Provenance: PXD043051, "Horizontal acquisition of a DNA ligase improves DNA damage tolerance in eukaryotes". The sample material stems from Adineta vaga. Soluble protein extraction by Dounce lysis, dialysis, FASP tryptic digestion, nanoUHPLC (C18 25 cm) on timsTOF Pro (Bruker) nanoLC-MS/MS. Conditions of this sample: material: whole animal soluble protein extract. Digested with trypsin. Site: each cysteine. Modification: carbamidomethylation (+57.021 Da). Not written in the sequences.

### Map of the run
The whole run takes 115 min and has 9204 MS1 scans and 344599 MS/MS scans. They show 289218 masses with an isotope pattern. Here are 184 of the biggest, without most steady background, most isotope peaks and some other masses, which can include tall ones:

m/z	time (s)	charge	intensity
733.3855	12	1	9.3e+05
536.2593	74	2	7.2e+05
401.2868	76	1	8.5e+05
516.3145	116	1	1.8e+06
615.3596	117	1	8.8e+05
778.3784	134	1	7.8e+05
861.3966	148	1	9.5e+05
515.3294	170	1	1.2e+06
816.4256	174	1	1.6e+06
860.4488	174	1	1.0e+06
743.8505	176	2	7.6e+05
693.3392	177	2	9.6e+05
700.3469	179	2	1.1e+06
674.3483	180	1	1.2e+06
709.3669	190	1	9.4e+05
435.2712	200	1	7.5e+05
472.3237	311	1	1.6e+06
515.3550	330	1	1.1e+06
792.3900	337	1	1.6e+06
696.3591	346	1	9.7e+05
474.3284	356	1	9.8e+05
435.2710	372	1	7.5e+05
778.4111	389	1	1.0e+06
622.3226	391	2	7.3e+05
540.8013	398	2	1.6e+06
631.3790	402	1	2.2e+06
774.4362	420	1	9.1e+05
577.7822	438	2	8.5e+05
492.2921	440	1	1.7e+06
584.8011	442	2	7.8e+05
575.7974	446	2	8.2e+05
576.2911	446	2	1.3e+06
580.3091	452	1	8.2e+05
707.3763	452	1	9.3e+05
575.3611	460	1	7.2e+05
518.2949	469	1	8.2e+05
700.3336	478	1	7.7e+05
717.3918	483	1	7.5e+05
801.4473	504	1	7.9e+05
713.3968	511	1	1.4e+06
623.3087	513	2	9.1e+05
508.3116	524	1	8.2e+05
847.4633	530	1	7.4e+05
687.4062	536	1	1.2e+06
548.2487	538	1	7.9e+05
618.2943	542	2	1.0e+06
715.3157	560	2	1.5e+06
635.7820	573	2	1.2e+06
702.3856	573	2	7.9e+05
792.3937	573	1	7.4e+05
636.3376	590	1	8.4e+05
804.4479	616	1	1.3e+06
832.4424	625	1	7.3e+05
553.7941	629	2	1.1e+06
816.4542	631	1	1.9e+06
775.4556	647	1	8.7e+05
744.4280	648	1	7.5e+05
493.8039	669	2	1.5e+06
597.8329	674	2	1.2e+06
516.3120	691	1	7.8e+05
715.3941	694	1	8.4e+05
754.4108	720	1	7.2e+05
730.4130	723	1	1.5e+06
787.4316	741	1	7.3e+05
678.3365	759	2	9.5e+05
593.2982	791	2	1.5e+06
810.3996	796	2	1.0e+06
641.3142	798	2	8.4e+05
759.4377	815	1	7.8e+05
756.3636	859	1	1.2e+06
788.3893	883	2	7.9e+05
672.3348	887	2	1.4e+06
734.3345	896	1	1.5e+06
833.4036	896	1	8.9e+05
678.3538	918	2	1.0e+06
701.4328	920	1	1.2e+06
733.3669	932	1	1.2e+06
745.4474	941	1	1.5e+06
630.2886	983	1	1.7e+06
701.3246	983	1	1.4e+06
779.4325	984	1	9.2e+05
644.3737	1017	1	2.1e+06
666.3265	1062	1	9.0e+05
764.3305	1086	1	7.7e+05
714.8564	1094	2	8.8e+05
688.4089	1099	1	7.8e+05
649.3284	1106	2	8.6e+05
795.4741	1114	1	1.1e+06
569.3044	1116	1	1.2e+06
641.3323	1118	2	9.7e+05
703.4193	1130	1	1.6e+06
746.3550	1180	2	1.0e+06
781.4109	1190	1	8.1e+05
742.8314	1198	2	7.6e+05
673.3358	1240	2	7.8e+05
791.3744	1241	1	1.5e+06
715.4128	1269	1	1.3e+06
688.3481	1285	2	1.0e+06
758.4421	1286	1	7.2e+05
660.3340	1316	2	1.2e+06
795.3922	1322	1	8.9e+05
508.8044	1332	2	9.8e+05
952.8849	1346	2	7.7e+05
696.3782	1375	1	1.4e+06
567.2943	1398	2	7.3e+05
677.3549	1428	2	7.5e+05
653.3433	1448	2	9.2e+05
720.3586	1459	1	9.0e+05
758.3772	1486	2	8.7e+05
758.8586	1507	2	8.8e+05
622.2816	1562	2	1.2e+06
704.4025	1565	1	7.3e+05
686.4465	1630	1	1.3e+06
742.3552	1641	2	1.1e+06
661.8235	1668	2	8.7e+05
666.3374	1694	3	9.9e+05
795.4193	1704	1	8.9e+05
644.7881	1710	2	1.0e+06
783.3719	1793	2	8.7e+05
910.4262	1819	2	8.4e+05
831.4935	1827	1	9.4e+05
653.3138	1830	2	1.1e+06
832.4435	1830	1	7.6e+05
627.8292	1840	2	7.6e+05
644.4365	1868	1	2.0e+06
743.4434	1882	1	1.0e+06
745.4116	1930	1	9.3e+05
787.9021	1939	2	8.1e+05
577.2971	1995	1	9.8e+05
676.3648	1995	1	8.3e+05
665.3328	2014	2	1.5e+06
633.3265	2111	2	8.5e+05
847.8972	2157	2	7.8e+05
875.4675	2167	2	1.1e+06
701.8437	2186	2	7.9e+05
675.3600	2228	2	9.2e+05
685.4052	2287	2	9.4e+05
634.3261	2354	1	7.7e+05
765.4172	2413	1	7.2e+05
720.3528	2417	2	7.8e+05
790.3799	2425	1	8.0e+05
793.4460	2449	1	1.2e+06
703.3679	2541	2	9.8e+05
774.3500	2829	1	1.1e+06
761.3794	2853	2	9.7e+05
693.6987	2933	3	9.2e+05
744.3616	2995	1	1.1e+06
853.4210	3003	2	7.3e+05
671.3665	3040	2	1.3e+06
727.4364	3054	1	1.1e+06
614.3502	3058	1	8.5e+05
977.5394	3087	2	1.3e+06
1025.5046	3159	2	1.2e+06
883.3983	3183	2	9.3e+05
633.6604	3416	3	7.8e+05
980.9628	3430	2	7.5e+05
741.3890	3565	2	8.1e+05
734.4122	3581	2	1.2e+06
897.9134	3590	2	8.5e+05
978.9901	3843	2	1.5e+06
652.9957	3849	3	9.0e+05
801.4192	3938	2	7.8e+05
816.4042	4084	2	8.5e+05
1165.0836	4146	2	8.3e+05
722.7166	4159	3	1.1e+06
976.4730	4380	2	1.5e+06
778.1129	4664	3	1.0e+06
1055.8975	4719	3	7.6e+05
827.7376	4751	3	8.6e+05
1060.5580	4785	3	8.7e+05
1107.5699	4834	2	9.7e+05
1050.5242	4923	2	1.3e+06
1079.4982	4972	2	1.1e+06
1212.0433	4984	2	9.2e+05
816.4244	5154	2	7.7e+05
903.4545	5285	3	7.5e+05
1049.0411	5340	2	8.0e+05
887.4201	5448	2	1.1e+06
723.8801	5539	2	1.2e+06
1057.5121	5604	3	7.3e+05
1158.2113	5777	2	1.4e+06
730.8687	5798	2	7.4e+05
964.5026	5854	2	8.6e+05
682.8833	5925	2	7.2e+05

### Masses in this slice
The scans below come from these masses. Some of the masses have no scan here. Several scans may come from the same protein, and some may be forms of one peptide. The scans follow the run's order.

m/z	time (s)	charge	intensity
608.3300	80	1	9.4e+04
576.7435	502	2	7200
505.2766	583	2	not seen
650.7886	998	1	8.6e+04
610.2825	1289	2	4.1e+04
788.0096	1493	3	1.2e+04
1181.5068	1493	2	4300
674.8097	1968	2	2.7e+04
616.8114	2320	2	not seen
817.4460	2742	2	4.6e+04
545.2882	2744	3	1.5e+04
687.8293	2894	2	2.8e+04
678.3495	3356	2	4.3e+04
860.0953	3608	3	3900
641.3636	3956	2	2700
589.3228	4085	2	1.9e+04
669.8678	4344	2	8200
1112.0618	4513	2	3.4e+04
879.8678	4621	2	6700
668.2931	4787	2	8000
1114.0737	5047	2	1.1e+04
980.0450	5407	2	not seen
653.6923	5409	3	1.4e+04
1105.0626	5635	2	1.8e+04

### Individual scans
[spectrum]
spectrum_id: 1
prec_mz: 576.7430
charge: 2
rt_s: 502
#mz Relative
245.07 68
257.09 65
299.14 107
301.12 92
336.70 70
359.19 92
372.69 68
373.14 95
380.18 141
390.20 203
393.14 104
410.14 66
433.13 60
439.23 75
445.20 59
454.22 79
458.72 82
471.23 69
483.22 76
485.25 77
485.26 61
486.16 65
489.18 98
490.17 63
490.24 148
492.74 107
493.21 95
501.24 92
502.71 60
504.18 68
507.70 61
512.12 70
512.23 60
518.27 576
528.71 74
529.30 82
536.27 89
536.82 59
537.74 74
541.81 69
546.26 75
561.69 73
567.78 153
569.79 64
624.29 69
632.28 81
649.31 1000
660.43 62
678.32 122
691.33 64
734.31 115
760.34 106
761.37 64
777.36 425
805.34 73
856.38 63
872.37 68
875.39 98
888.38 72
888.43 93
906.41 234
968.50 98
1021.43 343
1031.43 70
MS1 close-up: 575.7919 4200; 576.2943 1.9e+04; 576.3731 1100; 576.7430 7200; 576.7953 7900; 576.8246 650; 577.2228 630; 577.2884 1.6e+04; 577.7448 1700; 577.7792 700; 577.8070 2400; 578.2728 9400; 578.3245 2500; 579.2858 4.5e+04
What each peak is: internal-DEQ 373.14; y6-H2O^2 380.18; y3 390.20; y7-NH3^2 445.20; b4-H2O 486.16; y4-NH3 501.24; y8-NH3^2 502.71; b4 504.18; y4 518.27; y5-NH3 632.28; y5 649.31; y6-NH3 760.34; y6 777.36; y7 906.41; y8 1021.43
Putative peptide: MDEQMQQSR
How sure: firm, 99%
Next best: none
From: DnaJ homolog subfamily C member 2 (EDS130_LOCUS13428, A0A814EL26, Adineta ricciae)

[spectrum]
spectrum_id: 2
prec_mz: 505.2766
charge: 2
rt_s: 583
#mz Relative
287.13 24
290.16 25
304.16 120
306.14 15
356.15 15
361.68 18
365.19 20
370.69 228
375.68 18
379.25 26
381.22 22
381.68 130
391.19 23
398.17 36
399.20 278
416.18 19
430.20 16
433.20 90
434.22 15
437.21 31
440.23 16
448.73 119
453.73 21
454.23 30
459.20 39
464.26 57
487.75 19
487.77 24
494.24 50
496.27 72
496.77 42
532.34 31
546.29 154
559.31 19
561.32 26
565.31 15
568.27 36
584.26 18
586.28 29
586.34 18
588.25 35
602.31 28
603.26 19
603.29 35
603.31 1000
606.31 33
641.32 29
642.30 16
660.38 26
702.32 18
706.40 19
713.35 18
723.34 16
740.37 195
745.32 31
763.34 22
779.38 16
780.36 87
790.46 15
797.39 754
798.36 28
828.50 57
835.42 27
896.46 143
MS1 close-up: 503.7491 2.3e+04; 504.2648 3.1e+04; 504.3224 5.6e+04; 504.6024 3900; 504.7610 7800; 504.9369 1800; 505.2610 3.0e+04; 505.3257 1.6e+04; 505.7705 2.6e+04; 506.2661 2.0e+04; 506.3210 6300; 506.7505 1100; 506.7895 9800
What each peak is: y2-NH3 287.13; y2 304.16; y6-H2O^2 361.68; internal-GHGI 365.19; y6^2 370.69; y7^2 399.20; y3-NH3 416.18; y3 433.20; internal-HGIE 437.21; y8^2 448.73; b5 464.26; parent-H2O^2 496.27; parent-NH3^2 496.77; y4 546.29; y5-NH3 586.28; y5 603.31; y6-NH3 723.34; y6 740.37; y7-H2O 779.38; y7-NH3 780.36; y7 797.39; b8 835.42; y8 896.46
Putative peptide: LVGHGIEER
How sure: firm, 99%
Next best: none
From: BOS complex subunit NCLN (EDS130_LOCUS7806, A0A814F742, Adineta ricciae)

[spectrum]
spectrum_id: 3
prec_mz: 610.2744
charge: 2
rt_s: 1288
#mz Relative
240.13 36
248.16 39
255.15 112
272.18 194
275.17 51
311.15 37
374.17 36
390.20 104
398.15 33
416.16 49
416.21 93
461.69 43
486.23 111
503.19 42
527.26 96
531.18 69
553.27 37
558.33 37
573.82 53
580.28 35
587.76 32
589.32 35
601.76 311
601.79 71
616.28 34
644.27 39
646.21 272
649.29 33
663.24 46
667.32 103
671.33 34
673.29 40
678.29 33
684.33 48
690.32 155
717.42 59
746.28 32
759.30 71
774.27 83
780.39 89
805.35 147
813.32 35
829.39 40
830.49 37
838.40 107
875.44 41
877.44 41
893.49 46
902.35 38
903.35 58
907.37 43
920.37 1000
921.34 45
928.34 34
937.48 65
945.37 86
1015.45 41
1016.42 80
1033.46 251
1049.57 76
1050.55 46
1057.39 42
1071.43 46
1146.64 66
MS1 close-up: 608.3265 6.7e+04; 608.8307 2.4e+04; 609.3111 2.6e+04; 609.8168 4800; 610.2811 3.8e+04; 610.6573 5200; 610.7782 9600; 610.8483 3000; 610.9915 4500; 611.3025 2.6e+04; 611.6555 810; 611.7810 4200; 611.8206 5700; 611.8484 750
What each peak is: a2 272.18; y2 275.17; y3 390.20; internal-DYH 416.16; y4 527.26; internal-DDYH 531.18; parent-NH3^2 601.76; y5-NH3 673.29; y5 690.32; y6 805.35; y7-NH3 903.35; y7 920.37; b7 945.37; y8-H2O 1015.45; y8-NH3 1016.42; y8 1033.46
Putative peptide: WIDDYHDQK
How sure: firm, 99%
Next best: none
From: BOS complex subunit NCLN (EDS130_LOCUS7806, A0A814F742, Adineta ricciae)

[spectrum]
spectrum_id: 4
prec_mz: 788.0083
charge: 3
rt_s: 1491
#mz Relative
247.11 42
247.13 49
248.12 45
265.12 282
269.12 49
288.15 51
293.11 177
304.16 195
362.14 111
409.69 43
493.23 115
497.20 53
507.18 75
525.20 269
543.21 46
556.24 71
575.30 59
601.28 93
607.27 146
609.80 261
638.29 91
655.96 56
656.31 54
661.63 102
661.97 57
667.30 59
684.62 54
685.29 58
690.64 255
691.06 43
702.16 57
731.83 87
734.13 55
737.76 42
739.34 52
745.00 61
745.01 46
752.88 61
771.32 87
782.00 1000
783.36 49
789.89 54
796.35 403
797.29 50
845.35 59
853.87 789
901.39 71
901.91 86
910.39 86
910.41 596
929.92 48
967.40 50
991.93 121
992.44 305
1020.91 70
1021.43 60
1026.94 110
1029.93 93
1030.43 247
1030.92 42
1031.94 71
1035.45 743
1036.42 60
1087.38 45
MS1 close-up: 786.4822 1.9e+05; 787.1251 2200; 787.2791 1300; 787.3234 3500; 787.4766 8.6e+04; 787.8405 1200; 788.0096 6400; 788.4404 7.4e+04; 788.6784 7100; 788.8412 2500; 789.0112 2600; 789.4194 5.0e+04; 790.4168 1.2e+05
What each peak is: a2 265.12; y4^2 288.15; b2 293.11; y2 304.16; b3-H2O 362.14; y6^2 409.69; y8-H2O^2 493.23; b4-H2O 525.20; b4 543.21; y4 575.30; y10-NH3^2 601.28; y10^2 609.80; b5-H2O 638.29; y16^3 661.63; y11^2 667.30; y17^3 690.64; y12^2 731.83; y18^3 745.00; b6 771.32; parent-H2O^3 782.00; y13^2 796.35; y14-NH3^2 845.35; y14^2 853.87; y15-H2O^2 901.39; y15^2 910.41; y16^2 991.93; b17-H2O^2 1020.91; b17-NH3^2 1021.43; y17-NH3^2 1026.94; b17^2 1029.93; y17^2 1035.45
Putative peptide: EYSYLDEEDKSQGQDRDER
How sure: firm, 99%
Next best: none
From: DnaJ homolog subfamily C member 2 (EDS130_LOCUS13428, A0A814EL26, Adineta ricciae)

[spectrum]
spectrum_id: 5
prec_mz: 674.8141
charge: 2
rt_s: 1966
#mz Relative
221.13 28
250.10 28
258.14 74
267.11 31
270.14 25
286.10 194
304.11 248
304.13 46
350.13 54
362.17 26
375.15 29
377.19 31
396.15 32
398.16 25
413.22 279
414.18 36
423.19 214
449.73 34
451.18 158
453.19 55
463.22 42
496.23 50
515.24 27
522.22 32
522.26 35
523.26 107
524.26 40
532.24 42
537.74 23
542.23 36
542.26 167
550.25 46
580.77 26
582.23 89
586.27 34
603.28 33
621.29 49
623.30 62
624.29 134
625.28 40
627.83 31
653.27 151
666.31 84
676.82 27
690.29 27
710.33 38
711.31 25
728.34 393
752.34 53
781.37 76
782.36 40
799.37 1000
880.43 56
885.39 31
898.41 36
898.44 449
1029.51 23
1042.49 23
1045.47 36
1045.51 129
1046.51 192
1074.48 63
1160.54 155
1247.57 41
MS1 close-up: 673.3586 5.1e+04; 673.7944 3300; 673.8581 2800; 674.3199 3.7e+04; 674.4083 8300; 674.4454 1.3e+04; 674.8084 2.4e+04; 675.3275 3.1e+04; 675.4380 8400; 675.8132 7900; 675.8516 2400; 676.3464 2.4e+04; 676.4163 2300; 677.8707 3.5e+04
What each peak is: y2-H2O 258.14; internal-EH 267.11; b3-H2O 286.10; b3 304.11; internal-SDF 350.13; internal-DFV 362.17; internal-EHE 396.15; y3 413.22; a4 423.19; y7^2 449.73; b4 451.18; internal-WEH 453.19; a5 522.26; y8^2 523.26; b5-H2O 532.24; y4 542.26; b5 550.25; y9^2 580.77; internal-WEHE 582.23; b6-H2O 603.28; b6 621.29; y10^2 624.29; y5-H2O 710.33; y5-NH3 711.31; y5 728.34; y6-H2O 781.37; y6-NH3 782.36; y6 799.37; y7-H2O 880.43; y7 898.44; y8 1045.51; y9 1160.54; y10 1247.57
Putative peptide: TSDFVAWEHEK
How sure: firm, 99%
Next best: none
From: BOS complex subunit NCLN (EDS130_LOCUS7806, A0A814F742, Adineta ricciae)

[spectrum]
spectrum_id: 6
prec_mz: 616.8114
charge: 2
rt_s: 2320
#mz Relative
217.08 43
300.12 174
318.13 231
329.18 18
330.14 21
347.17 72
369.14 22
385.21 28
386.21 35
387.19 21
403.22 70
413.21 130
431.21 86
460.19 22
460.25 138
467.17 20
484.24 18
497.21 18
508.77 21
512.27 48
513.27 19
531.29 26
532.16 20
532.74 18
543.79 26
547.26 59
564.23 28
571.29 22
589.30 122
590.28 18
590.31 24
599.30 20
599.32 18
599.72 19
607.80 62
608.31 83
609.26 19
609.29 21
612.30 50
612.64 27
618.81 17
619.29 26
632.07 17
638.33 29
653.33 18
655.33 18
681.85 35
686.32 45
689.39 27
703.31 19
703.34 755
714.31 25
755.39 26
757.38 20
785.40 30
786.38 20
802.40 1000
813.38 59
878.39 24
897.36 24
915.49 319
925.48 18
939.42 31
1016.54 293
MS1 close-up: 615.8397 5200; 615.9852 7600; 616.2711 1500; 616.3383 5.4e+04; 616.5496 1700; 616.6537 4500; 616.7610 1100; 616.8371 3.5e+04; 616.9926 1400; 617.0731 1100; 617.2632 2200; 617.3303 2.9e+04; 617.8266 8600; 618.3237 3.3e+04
What each peak is: b2 217.08; b3-H2O 300.12; b3 318.13; y3-NH3 330.14; y3 347.17; b4-H2O 413.21; b4 431.21; y4 460.25; y9^2 508.77; b5-H2O 512.27; y5-H2O 571.29; y5 589.30; parent-H2O^2 607.80; parent-H2O^2 isotope 608.31; y6-NH3 686.32; y6 703.34; y7 802.40; y8 915.49; y9 1016.54
Putative peptide: SETIVNELGDR
How sure: firm, 99%
Next best: none
From: DnaJ homolog subfamily C member 2 (EDS130_LOCUS13428, A0A814EL26, Adineta ricciae)

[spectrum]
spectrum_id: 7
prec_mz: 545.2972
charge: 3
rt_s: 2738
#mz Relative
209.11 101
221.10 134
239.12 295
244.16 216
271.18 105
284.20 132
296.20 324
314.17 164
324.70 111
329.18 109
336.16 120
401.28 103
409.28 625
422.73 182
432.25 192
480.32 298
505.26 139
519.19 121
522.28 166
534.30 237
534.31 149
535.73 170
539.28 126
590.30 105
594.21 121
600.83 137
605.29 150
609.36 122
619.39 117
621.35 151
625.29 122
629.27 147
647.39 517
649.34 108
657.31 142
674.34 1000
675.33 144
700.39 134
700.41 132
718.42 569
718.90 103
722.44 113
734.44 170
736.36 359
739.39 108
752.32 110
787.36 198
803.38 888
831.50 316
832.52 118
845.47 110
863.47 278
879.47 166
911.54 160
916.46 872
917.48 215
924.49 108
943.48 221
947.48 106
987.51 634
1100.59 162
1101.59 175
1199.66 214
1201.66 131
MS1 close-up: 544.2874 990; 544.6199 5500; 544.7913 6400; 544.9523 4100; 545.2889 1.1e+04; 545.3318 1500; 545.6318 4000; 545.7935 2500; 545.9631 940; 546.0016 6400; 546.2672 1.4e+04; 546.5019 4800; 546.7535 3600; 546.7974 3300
What each peak is: b2 239.12; internal-VLA 284.20; internal-PVV 296.20; internal-ALE 314.17; b3 336.16; internal-PVVL 409.28; internal-PVVLA 480.32; b5 534.31; a6 619.39; b6 647.39; y5-NH3 657.31; y5 674.34; b7-H2O 700.41; b7 718.42; y6 803.38; b8 831.50; y7 916.46; y8 987.51; y9 1100.59; y9 isotope 1101.59; y10 1199.66
Putative peptide: THPVVLALEQYAHR
How sure: firm, 99%
Next best: none
From: BOS complex subunit NCLN (EDS130_LOCUS7806, A0A814F742, Adineta ricciae)

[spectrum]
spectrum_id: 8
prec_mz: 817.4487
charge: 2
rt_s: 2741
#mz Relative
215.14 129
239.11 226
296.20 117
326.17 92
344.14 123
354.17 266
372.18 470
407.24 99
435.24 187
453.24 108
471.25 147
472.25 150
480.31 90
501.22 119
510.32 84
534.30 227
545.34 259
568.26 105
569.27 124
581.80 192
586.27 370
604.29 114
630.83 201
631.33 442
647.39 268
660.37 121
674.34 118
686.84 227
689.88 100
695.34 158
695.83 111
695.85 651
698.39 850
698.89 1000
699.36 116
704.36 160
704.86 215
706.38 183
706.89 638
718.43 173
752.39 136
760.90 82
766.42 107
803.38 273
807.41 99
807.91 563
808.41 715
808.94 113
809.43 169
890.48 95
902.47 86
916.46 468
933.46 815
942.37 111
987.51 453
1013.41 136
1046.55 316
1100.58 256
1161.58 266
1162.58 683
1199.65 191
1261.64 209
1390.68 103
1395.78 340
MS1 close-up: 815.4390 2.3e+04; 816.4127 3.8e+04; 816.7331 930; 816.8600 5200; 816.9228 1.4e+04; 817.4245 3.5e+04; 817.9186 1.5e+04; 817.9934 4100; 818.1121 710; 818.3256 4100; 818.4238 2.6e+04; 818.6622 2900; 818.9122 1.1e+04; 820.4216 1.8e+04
The same neutral mass as scan 7, at another charge and at about the same time. Shared peaks include that scan's b6, b7, y5, y6, y7, y8, y9 and y10.
What each peak is: b2 239.11; internal-PVV 296.20; b4 435.24; b5 534.30; b6 647.39; y5 674.34; y12-NH3^2 689.88; y12^2 698.39; y12^2 isotope 698.89; b7 718.43; y6 803.38; parent-NH3^2 808.94; y7 916.46; y8 987.51; y9 1100.58; y10 1199.65; y12 1395.78
Putative peptide: THPVVLALEQYAHR
How sure: firm, 99%
Next best: none
From: BOS complex subunit NCLN (EDS130_LOCUS7806, A0A814F742, Adineta ricciae)

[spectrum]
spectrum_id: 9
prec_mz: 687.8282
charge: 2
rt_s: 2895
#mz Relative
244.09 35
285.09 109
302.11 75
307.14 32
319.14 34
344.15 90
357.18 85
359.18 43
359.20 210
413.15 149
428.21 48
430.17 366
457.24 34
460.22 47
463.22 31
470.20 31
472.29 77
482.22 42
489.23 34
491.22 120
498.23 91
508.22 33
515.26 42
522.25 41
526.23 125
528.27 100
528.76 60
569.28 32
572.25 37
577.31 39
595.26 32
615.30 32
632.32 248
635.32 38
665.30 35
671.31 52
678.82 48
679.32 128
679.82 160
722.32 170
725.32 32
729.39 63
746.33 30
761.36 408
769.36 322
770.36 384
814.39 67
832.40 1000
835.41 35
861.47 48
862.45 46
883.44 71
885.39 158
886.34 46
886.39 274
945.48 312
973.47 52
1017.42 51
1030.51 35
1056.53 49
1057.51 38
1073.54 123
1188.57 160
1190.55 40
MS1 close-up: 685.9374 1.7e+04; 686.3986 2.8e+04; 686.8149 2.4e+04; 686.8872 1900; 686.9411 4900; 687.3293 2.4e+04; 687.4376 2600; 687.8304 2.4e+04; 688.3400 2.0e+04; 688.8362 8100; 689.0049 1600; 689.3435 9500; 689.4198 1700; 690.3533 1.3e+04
What each peak is: internal-DQ 244.09; b2 302.11; internal-DQI 357.18; y3 359.20; b3-NH3 413.15; internal-DQIA 428.21; b3 430.17; y4 472.29; b4-NH3 526.23; y9-H2O^2 528.27; y9-NH3^2 528.76; y5-NH3 615.30; y5 632.32; parent-H2O^2 678.82; parent-NH3^2 679.32; parent-NH3^2 isotope 679.82; b6-H2O 725.32; y6 761.36; y7-H2O 814.39; y7 832.40; b7-NH3 886.34; y8 945.48; y9 1073.54; y10 1188.57
Putative peptide: WDQIAECLPSR
How sure: firm, 99%
Next best: none
From: a variant or close relative of DnaJ homolog subfamily C member 2 (EDS130_LOCUS13428, A0A814EL26, Adineta ricciae)

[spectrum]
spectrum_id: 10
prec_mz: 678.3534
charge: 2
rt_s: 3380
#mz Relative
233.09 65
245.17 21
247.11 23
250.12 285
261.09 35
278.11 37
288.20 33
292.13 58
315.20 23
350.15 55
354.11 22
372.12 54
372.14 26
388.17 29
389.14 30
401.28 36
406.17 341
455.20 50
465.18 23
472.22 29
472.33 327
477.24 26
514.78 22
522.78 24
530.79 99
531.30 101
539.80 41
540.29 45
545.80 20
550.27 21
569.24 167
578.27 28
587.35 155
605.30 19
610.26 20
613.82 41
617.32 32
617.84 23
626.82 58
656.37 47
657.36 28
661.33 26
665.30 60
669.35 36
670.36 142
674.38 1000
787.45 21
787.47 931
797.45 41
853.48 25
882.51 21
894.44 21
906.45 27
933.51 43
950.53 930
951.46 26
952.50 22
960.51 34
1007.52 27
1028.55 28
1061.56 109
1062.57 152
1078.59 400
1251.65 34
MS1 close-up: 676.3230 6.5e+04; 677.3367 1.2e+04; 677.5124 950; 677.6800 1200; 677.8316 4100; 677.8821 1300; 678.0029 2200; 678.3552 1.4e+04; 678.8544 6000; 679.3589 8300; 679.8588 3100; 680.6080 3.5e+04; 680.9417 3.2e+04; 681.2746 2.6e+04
What each peak is: a2 250.12; b2-NH3 261.09; b2 278.11; y2 288.20; internal-YQ 292.13; b3-H2O 388.17; b3-NH3 389.14; b3 406.17; internal-YQY 455.20; y4 472.33; y9-H2O^2 530.79; y9-H2O^2 isotope 531.30; y9^2 539.80; b4 569.24; y5 587.35; y6-H2O 656.37; y6-NH3 657.36; b5-NH3 665.30; parent-H2O^2 669.35; y6 674.38; y7 787.47; y8-NH3 933.51; y8 950.53; y9-NH3 1061.56; y9 1078.59
Putative peptide: NYQYISDALIR
How sure: firm, 99%
Next best: none
From: BOS complex subunit NCLN (EDS130_LOCUS7806, A0A814F742, Adineta ricciae)

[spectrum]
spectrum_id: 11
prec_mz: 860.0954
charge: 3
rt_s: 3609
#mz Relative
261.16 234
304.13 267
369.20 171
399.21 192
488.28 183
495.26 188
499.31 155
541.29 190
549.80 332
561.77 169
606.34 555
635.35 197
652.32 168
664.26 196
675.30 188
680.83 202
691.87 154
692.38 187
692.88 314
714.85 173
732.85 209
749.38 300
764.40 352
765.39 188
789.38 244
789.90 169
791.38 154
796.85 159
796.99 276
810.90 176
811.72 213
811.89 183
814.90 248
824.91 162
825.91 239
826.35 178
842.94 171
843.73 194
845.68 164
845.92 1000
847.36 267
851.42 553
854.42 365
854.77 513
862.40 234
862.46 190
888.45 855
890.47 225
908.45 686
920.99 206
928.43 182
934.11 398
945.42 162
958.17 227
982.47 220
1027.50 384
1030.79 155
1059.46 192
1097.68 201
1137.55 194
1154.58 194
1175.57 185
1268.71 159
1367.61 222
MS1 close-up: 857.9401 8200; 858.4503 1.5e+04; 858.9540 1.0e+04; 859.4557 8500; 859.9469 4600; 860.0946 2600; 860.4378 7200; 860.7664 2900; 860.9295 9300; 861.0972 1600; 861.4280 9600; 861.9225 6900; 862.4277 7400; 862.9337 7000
What each peak is: y2 261.16; b3-H2O 369.20; y4 488.28; b9-NH3^2 541.29; b9^2 549.80; b10^2 606.34; b5 652.32; y12-H2O^2 675.30; b12^2 691.87; b13^2 749.38; y6 764.40; b6 789.38; y15^2 845.92; y7 851.42; parent-NH3^3 854.42; b7 888.45; b11 1268.71; y12 1367.61
Putative peptide: WSIHQHVPLLGNDETSFEQVNK
How sure: firm, 99%
Next best: none
From: a variant or close relative of DnaJ homolog subfamily C member 2 (EDS130_LOCUS13428, A0A814EL26, Adineta ricciae)

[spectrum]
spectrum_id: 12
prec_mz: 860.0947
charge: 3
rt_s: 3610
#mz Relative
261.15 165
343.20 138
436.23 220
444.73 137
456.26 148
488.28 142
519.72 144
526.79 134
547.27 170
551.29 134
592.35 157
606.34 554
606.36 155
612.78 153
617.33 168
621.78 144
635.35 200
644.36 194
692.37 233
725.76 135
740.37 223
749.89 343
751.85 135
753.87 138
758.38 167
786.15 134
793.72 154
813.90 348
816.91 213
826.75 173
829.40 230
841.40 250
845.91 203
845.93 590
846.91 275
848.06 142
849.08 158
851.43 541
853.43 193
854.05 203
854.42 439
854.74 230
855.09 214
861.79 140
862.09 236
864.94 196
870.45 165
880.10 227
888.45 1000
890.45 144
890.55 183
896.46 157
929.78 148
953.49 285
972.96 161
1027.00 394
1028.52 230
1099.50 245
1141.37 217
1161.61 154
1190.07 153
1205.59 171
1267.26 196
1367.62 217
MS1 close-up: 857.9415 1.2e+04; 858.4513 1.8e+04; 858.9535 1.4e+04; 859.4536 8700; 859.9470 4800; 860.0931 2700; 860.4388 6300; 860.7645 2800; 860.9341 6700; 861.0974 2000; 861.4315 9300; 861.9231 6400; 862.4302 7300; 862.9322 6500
The same precursor as scan 11 and at about the same time. Shared peaks include scan 11's b7, b10^2, y2, y4, y7, y12 and y15^2.
What each peak is: y2 261.15; y3-NH3 343.20; b7^2 444.73; y4 488.28; b10^2 606.34; y5 617.33; b13-H2O^2 740.37; b14^2 813.90; y15^2 845.93; y7 851.43; parent-NH3^3 854.42; b7-H2O 870.45; b7 888.45; b17-NH3^2 972.96; y12 1367.62
Putative peptide: WSIHQHVPLLGNDETSFEQVNK
How sure: good, 90%
Next best: none
From: a variant or close relative of DnaJ homolog subfamily C member 2 (EDS130_LOCUS13428, A0A814EL26, Adineta ricciae)

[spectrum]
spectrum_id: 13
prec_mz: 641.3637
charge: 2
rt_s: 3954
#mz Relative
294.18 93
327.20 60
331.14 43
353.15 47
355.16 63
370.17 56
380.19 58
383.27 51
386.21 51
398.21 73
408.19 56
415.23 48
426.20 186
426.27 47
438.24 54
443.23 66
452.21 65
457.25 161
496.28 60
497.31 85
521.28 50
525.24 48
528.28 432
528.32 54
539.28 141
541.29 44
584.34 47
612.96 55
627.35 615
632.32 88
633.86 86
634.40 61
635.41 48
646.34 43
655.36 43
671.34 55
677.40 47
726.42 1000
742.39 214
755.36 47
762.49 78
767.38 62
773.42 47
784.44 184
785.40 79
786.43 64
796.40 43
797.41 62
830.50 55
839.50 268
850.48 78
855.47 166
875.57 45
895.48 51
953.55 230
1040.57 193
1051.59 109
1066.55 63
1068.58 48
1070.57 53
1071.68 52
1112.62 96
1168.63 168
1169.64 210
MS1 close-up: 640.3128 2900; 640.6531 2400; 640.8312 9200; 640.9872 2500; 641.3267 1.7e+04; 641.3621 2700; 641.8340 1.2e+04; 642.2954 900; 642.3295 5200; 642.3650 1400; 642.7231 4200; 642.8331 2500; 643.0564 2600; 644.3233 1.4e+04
What each peak is: y2 294.18; internal-NIV 327.20; internal-IVVA 383.27; a5 415.23; b5-NH3 426.20; internal-NIVV 426.27; b5 443.23; y3 457.25; y4 528.28; b6-NH3 539.28; y5 627.35; y6 726.42; y7 839.50; y8 953.55; y9 1040.57; y11 1168.63; y11 isotope 1169.64
Putative peptide: LGASNIVVAYFK
How sure: firm, 99%
Next best: none
From: DnaJ homolog subfamily C member 2 (EDS130_LOCUS13428, A0A814EL26, Adineta ricciae)

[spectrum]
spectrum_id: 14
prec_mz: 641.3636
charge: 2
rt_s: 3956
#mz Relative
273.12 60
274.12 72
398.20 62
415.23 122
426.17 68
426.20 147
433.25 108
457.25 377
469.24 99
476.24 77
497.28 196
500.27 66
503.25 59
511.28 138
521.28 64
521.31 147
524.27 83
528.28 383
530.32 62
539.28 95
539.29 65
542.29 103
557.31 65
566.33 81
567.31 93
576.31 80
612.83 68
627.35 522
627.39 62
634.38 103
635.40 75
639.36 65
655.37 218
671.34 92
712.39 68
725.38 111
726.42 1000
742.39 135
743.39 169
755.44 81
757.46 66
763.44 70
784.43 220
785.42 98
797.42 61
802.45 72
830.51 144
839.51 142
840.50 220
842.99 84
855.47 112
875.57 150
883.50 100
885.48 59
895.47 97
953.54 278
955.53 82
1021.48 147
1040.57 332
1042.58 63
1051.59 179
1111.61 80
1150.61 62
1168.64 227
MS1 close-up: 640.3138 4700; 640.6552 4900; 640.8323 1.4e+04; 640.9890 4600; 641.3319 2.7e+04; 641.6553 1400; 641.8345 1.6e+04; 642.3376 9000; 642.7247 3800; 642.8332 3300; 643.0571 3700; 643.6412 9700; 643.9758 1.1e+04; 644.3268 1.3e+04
The same precursor as scan 13 and at about the same time. The peaks in common include that scan's y3, y4, y5, y6, y7, y8, y9 and y11.
What each peak is: b5-NH3 426.20; internal-VVAY 433.25; y3 457.25; y4 528.28; b6-NH3 539.28; y11-NH3^2 576.31; y5 627.35; b7 655.37; y6 726.42; y7 839.51; y8 953.54; y9 1040.57; y10 1111.61; y11-H2O 1150.61; y11 1168.64
Putative peptide: LGASNIVVAYFK
How sure: firm, 99%
Next best: none
From: DnaJ homolog subfamily C member 2 (EDS130_LOCUS13428, A0A814EL26, Adineta ricciae)

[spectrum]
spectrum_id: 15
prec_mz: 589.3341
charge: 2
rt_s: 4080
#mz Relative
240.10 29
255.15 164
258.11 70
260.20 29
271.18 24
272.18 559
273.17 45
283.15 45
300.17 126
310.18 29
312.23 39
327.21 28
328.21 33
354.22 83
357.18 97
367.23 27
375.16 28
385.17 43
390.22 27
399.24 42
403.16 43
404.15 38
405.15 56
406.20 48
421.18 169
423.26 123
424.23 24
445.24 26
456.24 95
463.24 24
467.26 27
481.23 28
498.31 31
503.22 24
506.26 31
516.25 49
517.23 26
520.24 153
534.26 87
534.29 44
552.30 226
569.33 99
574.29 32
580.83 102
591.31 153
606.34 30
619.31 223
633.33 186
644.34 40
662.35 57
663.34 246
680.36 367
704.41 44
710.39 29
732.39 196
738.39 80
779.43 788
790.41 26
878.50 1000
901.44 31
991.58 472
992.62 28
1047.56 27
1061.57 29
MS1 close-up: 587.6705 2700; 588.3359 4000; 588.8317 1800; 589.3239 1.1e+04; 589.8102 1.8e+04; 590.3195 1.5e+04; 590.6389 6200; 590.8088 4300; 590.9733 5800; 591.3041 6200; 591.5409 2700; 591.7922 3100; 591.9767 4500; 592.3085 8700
What each peak is: internal-QE-H2O 240.10; internal-QE 258.11; y2 260.20; a2 272.18; b2 300.17; internal-LVV 312.23; internal-VQE 357.18; y6^2 390.22; b3 399.24; internal-QEY-H2O 403.16; internal-EYL 406.20; internal-QEY 421.18; y3 423.26; internal-VVQE 456.24; b4 498.31; internal-VQEY 520.24; internal-QEYL 534.26; y4-H2O 534.29; y4 552.30; parent-NH3^2 580.83; y5-H2O 662.35; y5-NH3 663.34; y5 680.36; b6-NH3 738.39; y6 779.43; y7 878.50; b7-NH3 901.44; y8 991.58
Putative peptide: WLVVQEYLK
How sure: firm, 99%
Next best: none
From: DnaJ homolog subfamily C member 2 (EDS130_LOCUS13428, A0A814EL26, Adineta ricciae)

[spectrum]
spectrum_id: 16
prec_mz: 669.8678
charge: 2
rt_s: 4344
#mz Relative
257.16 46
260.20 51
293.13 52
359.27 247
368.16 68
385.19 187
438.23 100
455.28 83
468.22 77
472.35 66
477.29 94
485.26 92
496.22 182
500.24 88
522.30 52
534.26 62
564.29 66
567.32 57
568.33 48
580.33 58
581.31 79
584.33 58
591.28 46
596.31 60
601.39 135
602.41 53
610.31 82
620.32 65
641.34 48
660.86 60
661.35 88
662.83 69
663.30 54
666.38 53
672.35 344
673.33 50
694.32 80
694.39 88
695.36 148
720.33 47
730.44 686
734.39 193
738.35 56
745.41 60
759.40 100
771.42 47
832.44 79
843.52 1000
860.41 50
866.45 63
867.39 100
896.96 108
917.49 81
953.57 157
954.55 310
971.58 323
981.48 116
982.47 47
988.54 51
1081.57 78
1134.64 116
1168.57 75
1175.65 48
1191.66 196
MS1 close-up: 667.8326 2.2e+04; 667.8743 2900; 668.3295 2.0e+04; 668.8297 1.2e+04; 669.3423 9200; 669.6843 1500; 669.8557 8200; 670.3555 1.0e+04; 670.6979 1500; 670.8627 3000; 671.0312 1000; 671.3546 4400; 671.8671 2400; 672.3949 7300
What each peak is: y3 359.27; b3 385.19; internal-EILV 455.28; a4 468.22; y4 472.35; internal-EIEI 485.26; b4 496.22; y5 601.39; parent-H2O^2 660.86; parent-NH3^2 661.35; b6 738.35; y7 843.52; b7 867.39; y8 954.55; y10-H2O 1134.64
Putative peptide: WTPE(-18.01)EIEILVK
How sure: tentative, 40%
Next best: WTPE(-18.01)EIELLVK (tentative, 40%)
I/L variants: identical fragment masses.
From: DnaJ homolog subfamily C member 2 (EDS130_LOCUS13428, A0A814EL26, Adineta ricciae)

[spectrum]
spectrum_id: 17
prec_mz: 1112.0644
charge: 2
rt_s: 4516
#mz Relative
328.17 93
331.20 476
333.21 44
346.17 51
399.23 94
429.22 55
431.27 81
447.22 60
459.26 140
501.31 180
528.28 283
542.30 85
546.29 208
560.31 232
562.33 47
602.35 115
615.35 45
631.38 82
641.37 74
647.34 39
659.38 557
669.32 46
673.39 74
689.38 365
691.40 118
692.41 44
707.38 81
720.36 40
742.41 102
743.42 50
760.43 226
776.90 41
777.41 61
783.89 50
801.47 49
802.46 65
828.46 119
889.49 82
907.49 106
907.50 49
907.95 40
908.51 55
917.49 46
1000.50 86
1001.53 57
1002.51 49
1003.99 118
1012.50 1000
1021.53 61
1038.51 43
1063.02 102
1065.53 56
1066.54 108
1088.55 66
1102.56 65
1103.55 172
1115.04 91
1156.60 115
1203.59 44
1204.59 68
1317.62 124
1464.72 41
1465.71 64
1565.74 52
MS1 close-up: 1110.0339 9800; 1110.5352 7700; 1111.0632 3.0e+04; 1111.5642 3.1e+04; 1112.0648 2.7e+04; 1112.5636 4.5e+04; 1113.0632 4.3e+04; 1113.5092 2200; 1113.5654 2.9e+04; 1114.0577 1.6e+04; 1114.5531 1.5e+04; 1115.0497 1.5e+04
What each peak is: internal-PTF-H2O 328.17; y3 331.20; internal-PTF 346.17; b4 399.23; internal-TPTF 447.22; internal-PTFI 459.26; y5 501.31; b5-H2O 528.28; b5 546.29; internal-PTFIT 560.31; a6 631.38; b6-H2O 641.37; b6 659.38; internal-PTFITF 707.38; b7-H2O 742.41; b7 760.43; b8-H2O 889.49; b8 907.49; b9 1021.53; parent-NH3^2 1103.55
Putative peptide: VTPTFITFNDGN(+0.98)ETAIGLPSK
How sure: tentative, 60%
Next best: VTPTFITFN(+0.98)DGNETAIGLPSK (speculative, 15%); VTPTFITFNDGNETAIGLPSK selected as M+1 (speculative, 10%)
The extra dalton could be deamidation or an isotope peak.
From: a variant or close relative of DnaJ homolog subfamily C member 2 (EDS130_LOCUS13428, A0A814EL26, Adineta ricciae)

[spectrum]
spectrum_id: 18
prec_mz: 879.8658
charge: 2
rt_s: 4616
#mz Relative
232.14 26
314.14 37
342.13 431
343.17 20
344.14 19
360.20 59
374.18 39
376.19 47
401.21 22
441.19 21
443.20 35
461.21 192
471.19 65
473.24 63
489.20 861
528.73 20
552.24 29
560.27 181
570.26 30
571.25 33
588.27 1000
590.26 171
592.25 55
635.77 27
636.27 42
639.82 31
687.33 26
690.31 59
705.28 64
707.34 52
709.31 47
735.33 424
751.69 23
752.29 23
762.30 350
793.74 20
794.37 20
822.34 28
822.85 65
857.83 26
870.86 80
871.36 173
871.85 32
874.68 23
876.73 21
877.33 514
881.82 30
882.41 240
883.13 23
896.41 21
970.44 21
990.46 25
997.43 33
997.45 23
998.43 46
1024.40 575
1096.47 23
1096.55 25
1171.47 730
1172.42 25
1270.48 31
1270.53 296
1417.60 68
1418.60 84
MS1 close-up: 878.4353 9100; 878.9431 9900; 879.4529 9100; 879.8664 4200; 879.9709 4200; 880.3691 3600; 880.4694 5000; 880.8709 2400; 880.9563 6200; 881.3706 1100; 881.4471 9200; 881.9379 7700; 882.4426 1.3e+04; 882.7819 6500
What each peak is: y2 232.14; a3 314.14; b3 342.13; y3-NH3 343.17; y3 360.20; a4 461.21; b4-H2O 471.19; internal-PEFV 473.24; b4 489.20; a5 560.27; b5-H2O 570.26; b5 588.27; y5 590.26; y11^2 635.77; y11^2 isotope 636.27; y6 705.28; a6 707.34; y12^2 709.31; b6 735.33; y7 762.30; y14^2 822.34; parent-H2O^2 870.86; parent-NH3^2 871.36; y8 877.33; b7 882.41; b8 997.43; y9 1024.40; y10 1171.47; y11 1270.53; y12 1417.60; y12 isotope 1418.60
Putative peptide: DPEFVFFDGDDDQGR
How sure: firm, 99%
Next best: none
From: BOS complex subunit NCLN (EDS130_LOCUS7806, A0A814F742, Adineta ricciae)

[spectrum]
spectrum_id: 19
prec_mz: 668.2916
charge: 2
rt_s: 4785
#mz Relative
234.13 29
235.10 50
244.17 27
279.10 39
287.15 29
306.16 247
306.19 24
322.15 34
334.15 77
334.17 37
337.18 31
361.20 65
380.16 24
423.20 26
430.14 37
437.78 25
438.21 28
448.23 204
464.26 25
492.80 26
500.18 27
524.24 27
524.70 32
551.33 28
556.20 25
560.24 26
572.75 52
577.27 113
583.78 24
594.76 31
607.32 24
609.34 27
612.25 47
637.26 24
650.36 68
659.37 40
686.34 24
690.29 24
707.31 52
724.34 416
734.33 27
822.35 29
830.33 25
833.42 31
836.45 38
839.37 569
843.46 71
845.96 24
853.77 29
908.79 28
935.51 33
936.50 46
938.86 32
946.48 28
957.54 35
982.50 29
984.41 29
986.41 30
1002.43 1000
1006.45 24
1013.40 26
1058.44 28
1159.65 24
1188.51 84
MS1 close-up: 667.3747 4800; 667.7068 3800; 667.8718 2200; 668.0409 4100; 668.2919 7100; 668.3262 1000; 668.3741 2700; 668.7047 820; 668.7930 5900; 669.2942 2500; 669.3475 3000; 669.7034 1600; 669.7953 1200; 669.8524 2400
What each peak is: internal-YD 279.10; a2 306.16; b2 334.15; y2 361.20; y3 448.23; y4-NH3 560.24; y4 577.27; y8^2 594.76; b4 612.25; y5-NH3 707.31; y5 724.34; y6 839.37; y7 1002.43; y8 1188.51
Putative peptide: FWYDFESWR
How sure: firm, 99%
Next best: none
From: DnaJ homolog subfamily C member 2 (EDS130_LOCUS13428, A0A814EL26, Adineta ricciae)

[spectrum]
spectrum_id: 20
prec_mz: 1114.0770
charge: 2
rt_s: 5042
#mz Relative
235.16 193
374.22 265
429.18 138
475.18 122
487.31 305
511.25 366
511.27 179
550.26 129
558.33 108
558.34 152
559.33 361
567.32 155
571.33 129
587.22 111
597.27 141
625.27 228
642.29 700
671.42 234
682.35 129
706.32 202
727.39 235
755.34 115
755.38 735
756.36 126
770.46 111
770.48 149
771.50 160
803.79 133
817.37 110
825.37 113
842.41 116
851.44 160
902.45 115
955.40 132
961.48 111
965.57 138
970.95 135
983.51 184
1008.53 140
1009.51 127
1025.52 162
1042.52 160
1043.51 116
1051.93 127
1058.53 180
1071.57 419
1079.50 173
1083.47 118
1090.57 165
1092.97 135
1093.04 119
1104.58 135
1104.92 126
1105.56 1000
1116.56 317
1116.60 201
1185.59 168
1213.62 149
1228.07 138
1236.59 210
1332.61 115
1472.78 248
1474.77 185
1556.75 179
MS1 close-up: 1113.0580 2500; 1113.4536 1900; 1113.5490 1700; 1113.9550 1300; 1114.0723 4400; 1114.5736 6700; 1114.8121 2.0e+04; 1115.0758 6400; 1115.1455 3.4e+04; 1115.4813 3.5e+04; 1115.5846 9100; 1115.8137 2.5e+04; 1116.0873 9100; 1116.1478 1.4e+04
What each peak is: y4 374.22; y5 487.31; b5 511.25; y6 558.33; b6-NH3 625.27; b6 642.29; y7 671.42; a7 727.39; b7 755.38; y8 770.48; b8-NH3 825.37; b8 842.41; b10 1042.52; y11 1071.57; parent-NH3^2 1105.56; y15 1472.78; b15 1556.75
Putative peptide: LPNADMLSSINGDEVIALGAAR
How sure: firm, 99%
Next best: none
From: DnaJ homolog subfamily C member 2 (EDS130_LOCUS13428, A0A814EL26, Adineta ricciae)

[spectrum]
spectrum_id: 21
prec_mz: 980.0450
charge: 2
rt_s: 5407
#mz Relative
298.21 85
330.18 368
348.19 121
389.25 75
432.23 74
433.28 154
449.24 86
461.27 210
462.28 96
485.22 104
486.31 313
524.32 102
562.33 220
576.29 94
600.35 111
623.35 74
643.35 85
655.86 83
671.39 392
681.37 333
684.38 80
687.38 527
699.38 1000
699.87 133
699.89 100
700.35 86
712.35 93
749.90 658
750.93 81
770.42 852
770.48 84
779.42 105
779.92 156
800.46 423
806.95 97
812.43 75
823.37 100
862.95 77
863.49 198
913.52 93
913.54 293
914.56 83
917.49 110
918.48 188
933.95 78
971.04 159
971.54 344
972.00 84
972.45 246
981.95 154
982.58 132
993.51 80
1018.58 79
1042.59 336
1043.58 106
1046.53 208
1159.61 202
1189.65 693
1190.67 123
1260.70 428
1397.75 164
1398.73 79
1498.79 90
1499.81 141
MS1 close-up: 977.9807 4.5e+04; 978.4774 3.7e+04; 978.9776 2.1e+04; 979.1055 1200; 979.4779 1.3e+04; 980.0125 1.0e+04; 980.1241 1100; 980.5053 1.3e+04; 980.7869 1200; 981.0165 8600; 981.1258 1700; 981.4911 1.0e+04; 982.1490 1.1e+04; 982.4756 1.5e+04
What each peak is: b3-H2O 330.18; b3 348.19; y3 389.25; a4 433.28; b4 461.27; y4 486.31; b5 562.33; y5 600.35; a6 671.39; b6-H2O 681.37; y6 687.38; b6 699.38; y13^2 749.90; b7 770.42; y7 800.46; y8 913.54; b8 917.49; parent-H2O^2 971.04; parent-NH3^2 971.54; y9 1042.59; b9 1046.53; b10 1159.61; y10 1189.65; y11 1260.70; y12 1397.75; y13 1498.79
Putative peptide: FSLITHAFELLSNPTLR
How sure: firm, 99%
Next best: none
From: a variant or close relative of DnaJ homolog subfamily C member 2 (EDS130_LOCUS13428, A0A814EL26, Adineta ricciae)

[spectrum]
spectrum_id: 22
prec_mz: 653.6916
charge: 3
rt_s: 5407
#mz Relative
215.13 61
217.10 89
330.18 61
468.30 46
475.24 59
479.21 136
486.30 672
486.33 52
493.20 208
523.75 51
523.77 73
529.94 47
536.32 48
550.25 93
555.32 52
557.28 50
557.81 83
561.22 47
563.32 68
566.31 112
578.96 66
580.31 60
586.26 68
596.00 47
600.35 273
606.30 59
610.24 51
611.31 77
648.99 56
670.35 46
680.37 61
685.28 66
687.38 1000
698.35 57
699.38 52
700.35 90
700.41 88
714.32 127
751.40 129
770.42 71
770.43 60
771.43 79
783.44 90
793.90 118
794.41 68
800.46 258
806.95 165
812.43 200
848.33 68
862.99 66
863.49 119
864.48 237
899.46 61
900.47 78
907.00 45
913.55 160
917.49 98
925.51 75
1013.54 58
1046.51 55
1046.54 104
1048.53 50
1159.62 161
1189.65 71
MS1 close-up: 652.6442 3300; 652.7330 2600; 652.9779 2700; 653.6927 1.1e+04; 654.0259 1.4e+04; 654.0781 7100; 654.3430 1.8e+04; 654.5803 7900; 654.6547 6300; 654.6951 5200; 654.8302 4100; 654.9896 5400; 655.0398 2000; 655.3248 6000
The same neutral mass as scan 21, in a different charge state and at about the same time. The peaks in common include that scan's b9, b10, y4, y5, y6, y7, y8 and y10.
What each peak is: b2-H2O 217.10; b3-H2O 330.18; y4-H2O 468.30; y4 486.30; b9^2 523.77; b10^2 580.31; y5 600.35; y6-NH3 670.35; b12^2 680.37; y6 687.38; b6 699.38; b7 770.42; y7-NH3 783.44; y7 800.46; y15^2 862.99; y15^2 isotope 863.49; b8-H2O 899.46; y8 913.55; b8 917.49; b9 1046.54; b10 1159.62; y10 1189.65
Putative peptide: FSLITHAFELLSNPTLR
How sure: firm, 99%
Next best: none
From: a variant or close relative of DnaJ homolog subfamily C member 2 (EDS130_LOCUS13428, A0A814EL26, Adineta ricciae)

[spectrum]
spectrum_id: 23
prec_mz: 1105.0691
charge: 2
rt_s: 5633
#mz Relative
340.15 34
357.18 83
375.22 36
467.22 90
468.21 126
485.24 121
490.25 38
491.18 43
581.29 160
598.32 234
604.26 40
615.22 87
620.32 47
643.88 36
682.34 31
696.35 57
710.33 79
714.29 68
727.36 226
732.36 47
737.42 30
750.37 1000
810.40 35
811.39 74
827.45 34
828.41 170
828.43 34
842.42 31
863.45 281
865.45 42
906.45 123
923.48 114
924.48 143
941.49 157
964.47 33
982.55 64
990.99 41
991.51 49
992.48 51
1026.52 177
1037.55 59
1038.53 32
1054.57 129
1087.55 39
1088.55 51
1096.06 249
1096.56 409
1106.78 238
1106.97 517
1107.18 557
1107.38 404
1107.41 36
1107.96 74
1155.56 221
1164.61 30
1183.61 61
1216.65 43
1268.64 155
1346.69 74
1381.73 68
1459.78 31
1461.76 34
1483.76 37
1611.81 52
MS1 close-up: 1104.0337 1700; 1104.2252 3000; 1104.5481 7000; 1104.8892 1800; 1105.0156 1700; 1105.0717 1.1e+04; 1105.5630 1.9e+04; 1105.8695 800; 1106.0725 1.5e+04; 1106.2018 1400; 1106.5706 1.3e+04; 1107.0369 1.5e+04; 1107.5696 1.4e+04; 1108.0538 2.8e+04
What each peak is: no assignments
Putative peptide: unknown

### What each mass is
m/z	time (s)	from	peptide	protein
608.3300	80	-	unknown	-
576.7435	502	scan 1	MDEQMQQSR	DnaJ homolog subfamily C member 2 (A0A814EL26)
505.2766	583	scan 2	LVGHGIEER	BOS complex subunit NCLN (A0A814F742)
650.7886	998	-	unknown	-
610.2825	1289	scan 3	WIDDYHDQK	BOS complex subunit NCLN (A0A814F742)
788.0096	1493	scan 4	EYSYLDEEDKSQGQDRDER	DnaJ homolog subfamily C member 2 (A0A814EL26)
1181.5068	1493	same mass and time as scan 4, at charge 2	EYSYLDEEDKSQGQDRDER	DnaJ homolog subfamily C member 2 (A0A814EL26)
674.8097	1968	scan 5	TSDFVAWEHEK	BOS complex subunit NCLN (A0A814F742)
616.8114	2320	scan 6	SETIVNELGDR	DnaJ homolog subfamily C member 2 (A0A814EL26)
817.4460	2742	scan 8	THPVVLALEQYAHR	BOS complex subunit NCLN (A0A814F742)
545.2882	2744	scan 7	THPVVLALEQYAHR	BOS complex subunit NCLN (A0A814F742)
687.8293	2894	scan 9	WDQIAECLPSR	a variant or close relative of DnaJ homolog subfamily C member 2 (A0A814EL26)
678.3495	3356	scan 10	NYQYISDALIR	BOS complex subunit NCLN (A0A814F742)
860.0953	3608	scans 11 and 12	WSIHQHVPLLGNDETSFEQVNK	a variant or close relative of DnaJ homolog subfamily C member 2 (A0A814EL26)
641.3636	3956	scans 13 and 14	LGASNIVVAYFK	DnaJ homolog subfamily C member 2 (A0A814EL26)
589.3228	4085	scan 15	WLVVQEYLK	DnaJ homolog subfamily C member 2 (A0A814EL26)
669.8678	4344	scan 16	WTPE(-18.01)EIEILVK (I or L uncertain)	DnaJ homolog subfamily C member 2 (A0A814EL26)
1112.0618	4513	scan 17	VTPTFITFNDGN(+0.98)ETAIGLPSK (uncertain)	a variant or close relative of DnaJ homolog subfamily C member 2 (A0A814EL26)
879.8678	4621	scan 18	DPEFVFFDGDDDQGR	BOS complex subunit NCLN (A0A814F742)
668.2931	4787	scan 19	FWYDFESWR	DnaJ homolog subfamily C member 2 (A0A814EL26)
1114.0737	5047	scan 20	LPNADMLSSINGDEVIALGAAR	DnaJ homolog subfamily C member 2 (A0A814EL26)
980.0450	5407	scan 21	FSLITHAFELLSNPTLR	a variant or close relative of DnaJ homolog subfamily C member 2 (A0A814EL26)
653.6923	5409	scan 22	FSLITHAFELLSNPTLR	a variant or close relative of DnaJ homolog subfamily C member 2 (A0A814EL26)
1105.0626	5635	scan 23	unknown	-

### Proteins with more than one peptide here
- Scans 1, 4, 6, 9, 11, 12, 13, 14, 15, 16, 17, 19, 20, 21 and 22: 12 peptides of DnaJ homolog subfamily C member 2 (EDS130_LOCUS13428, A0A814EL26, Adineta ricciae) or of its close relatives.
- Scans 2, 3, 5, 7, 8, 10 and 18: 6 peptides of BOS complex subunit NCLN (EDS130_LOCUS7806, A0A814F742, Adineta ricciae). These scans cover residues 210-218, 291-299, 368-378, 418-428, 480-493 and 509-523 of its 590 residues.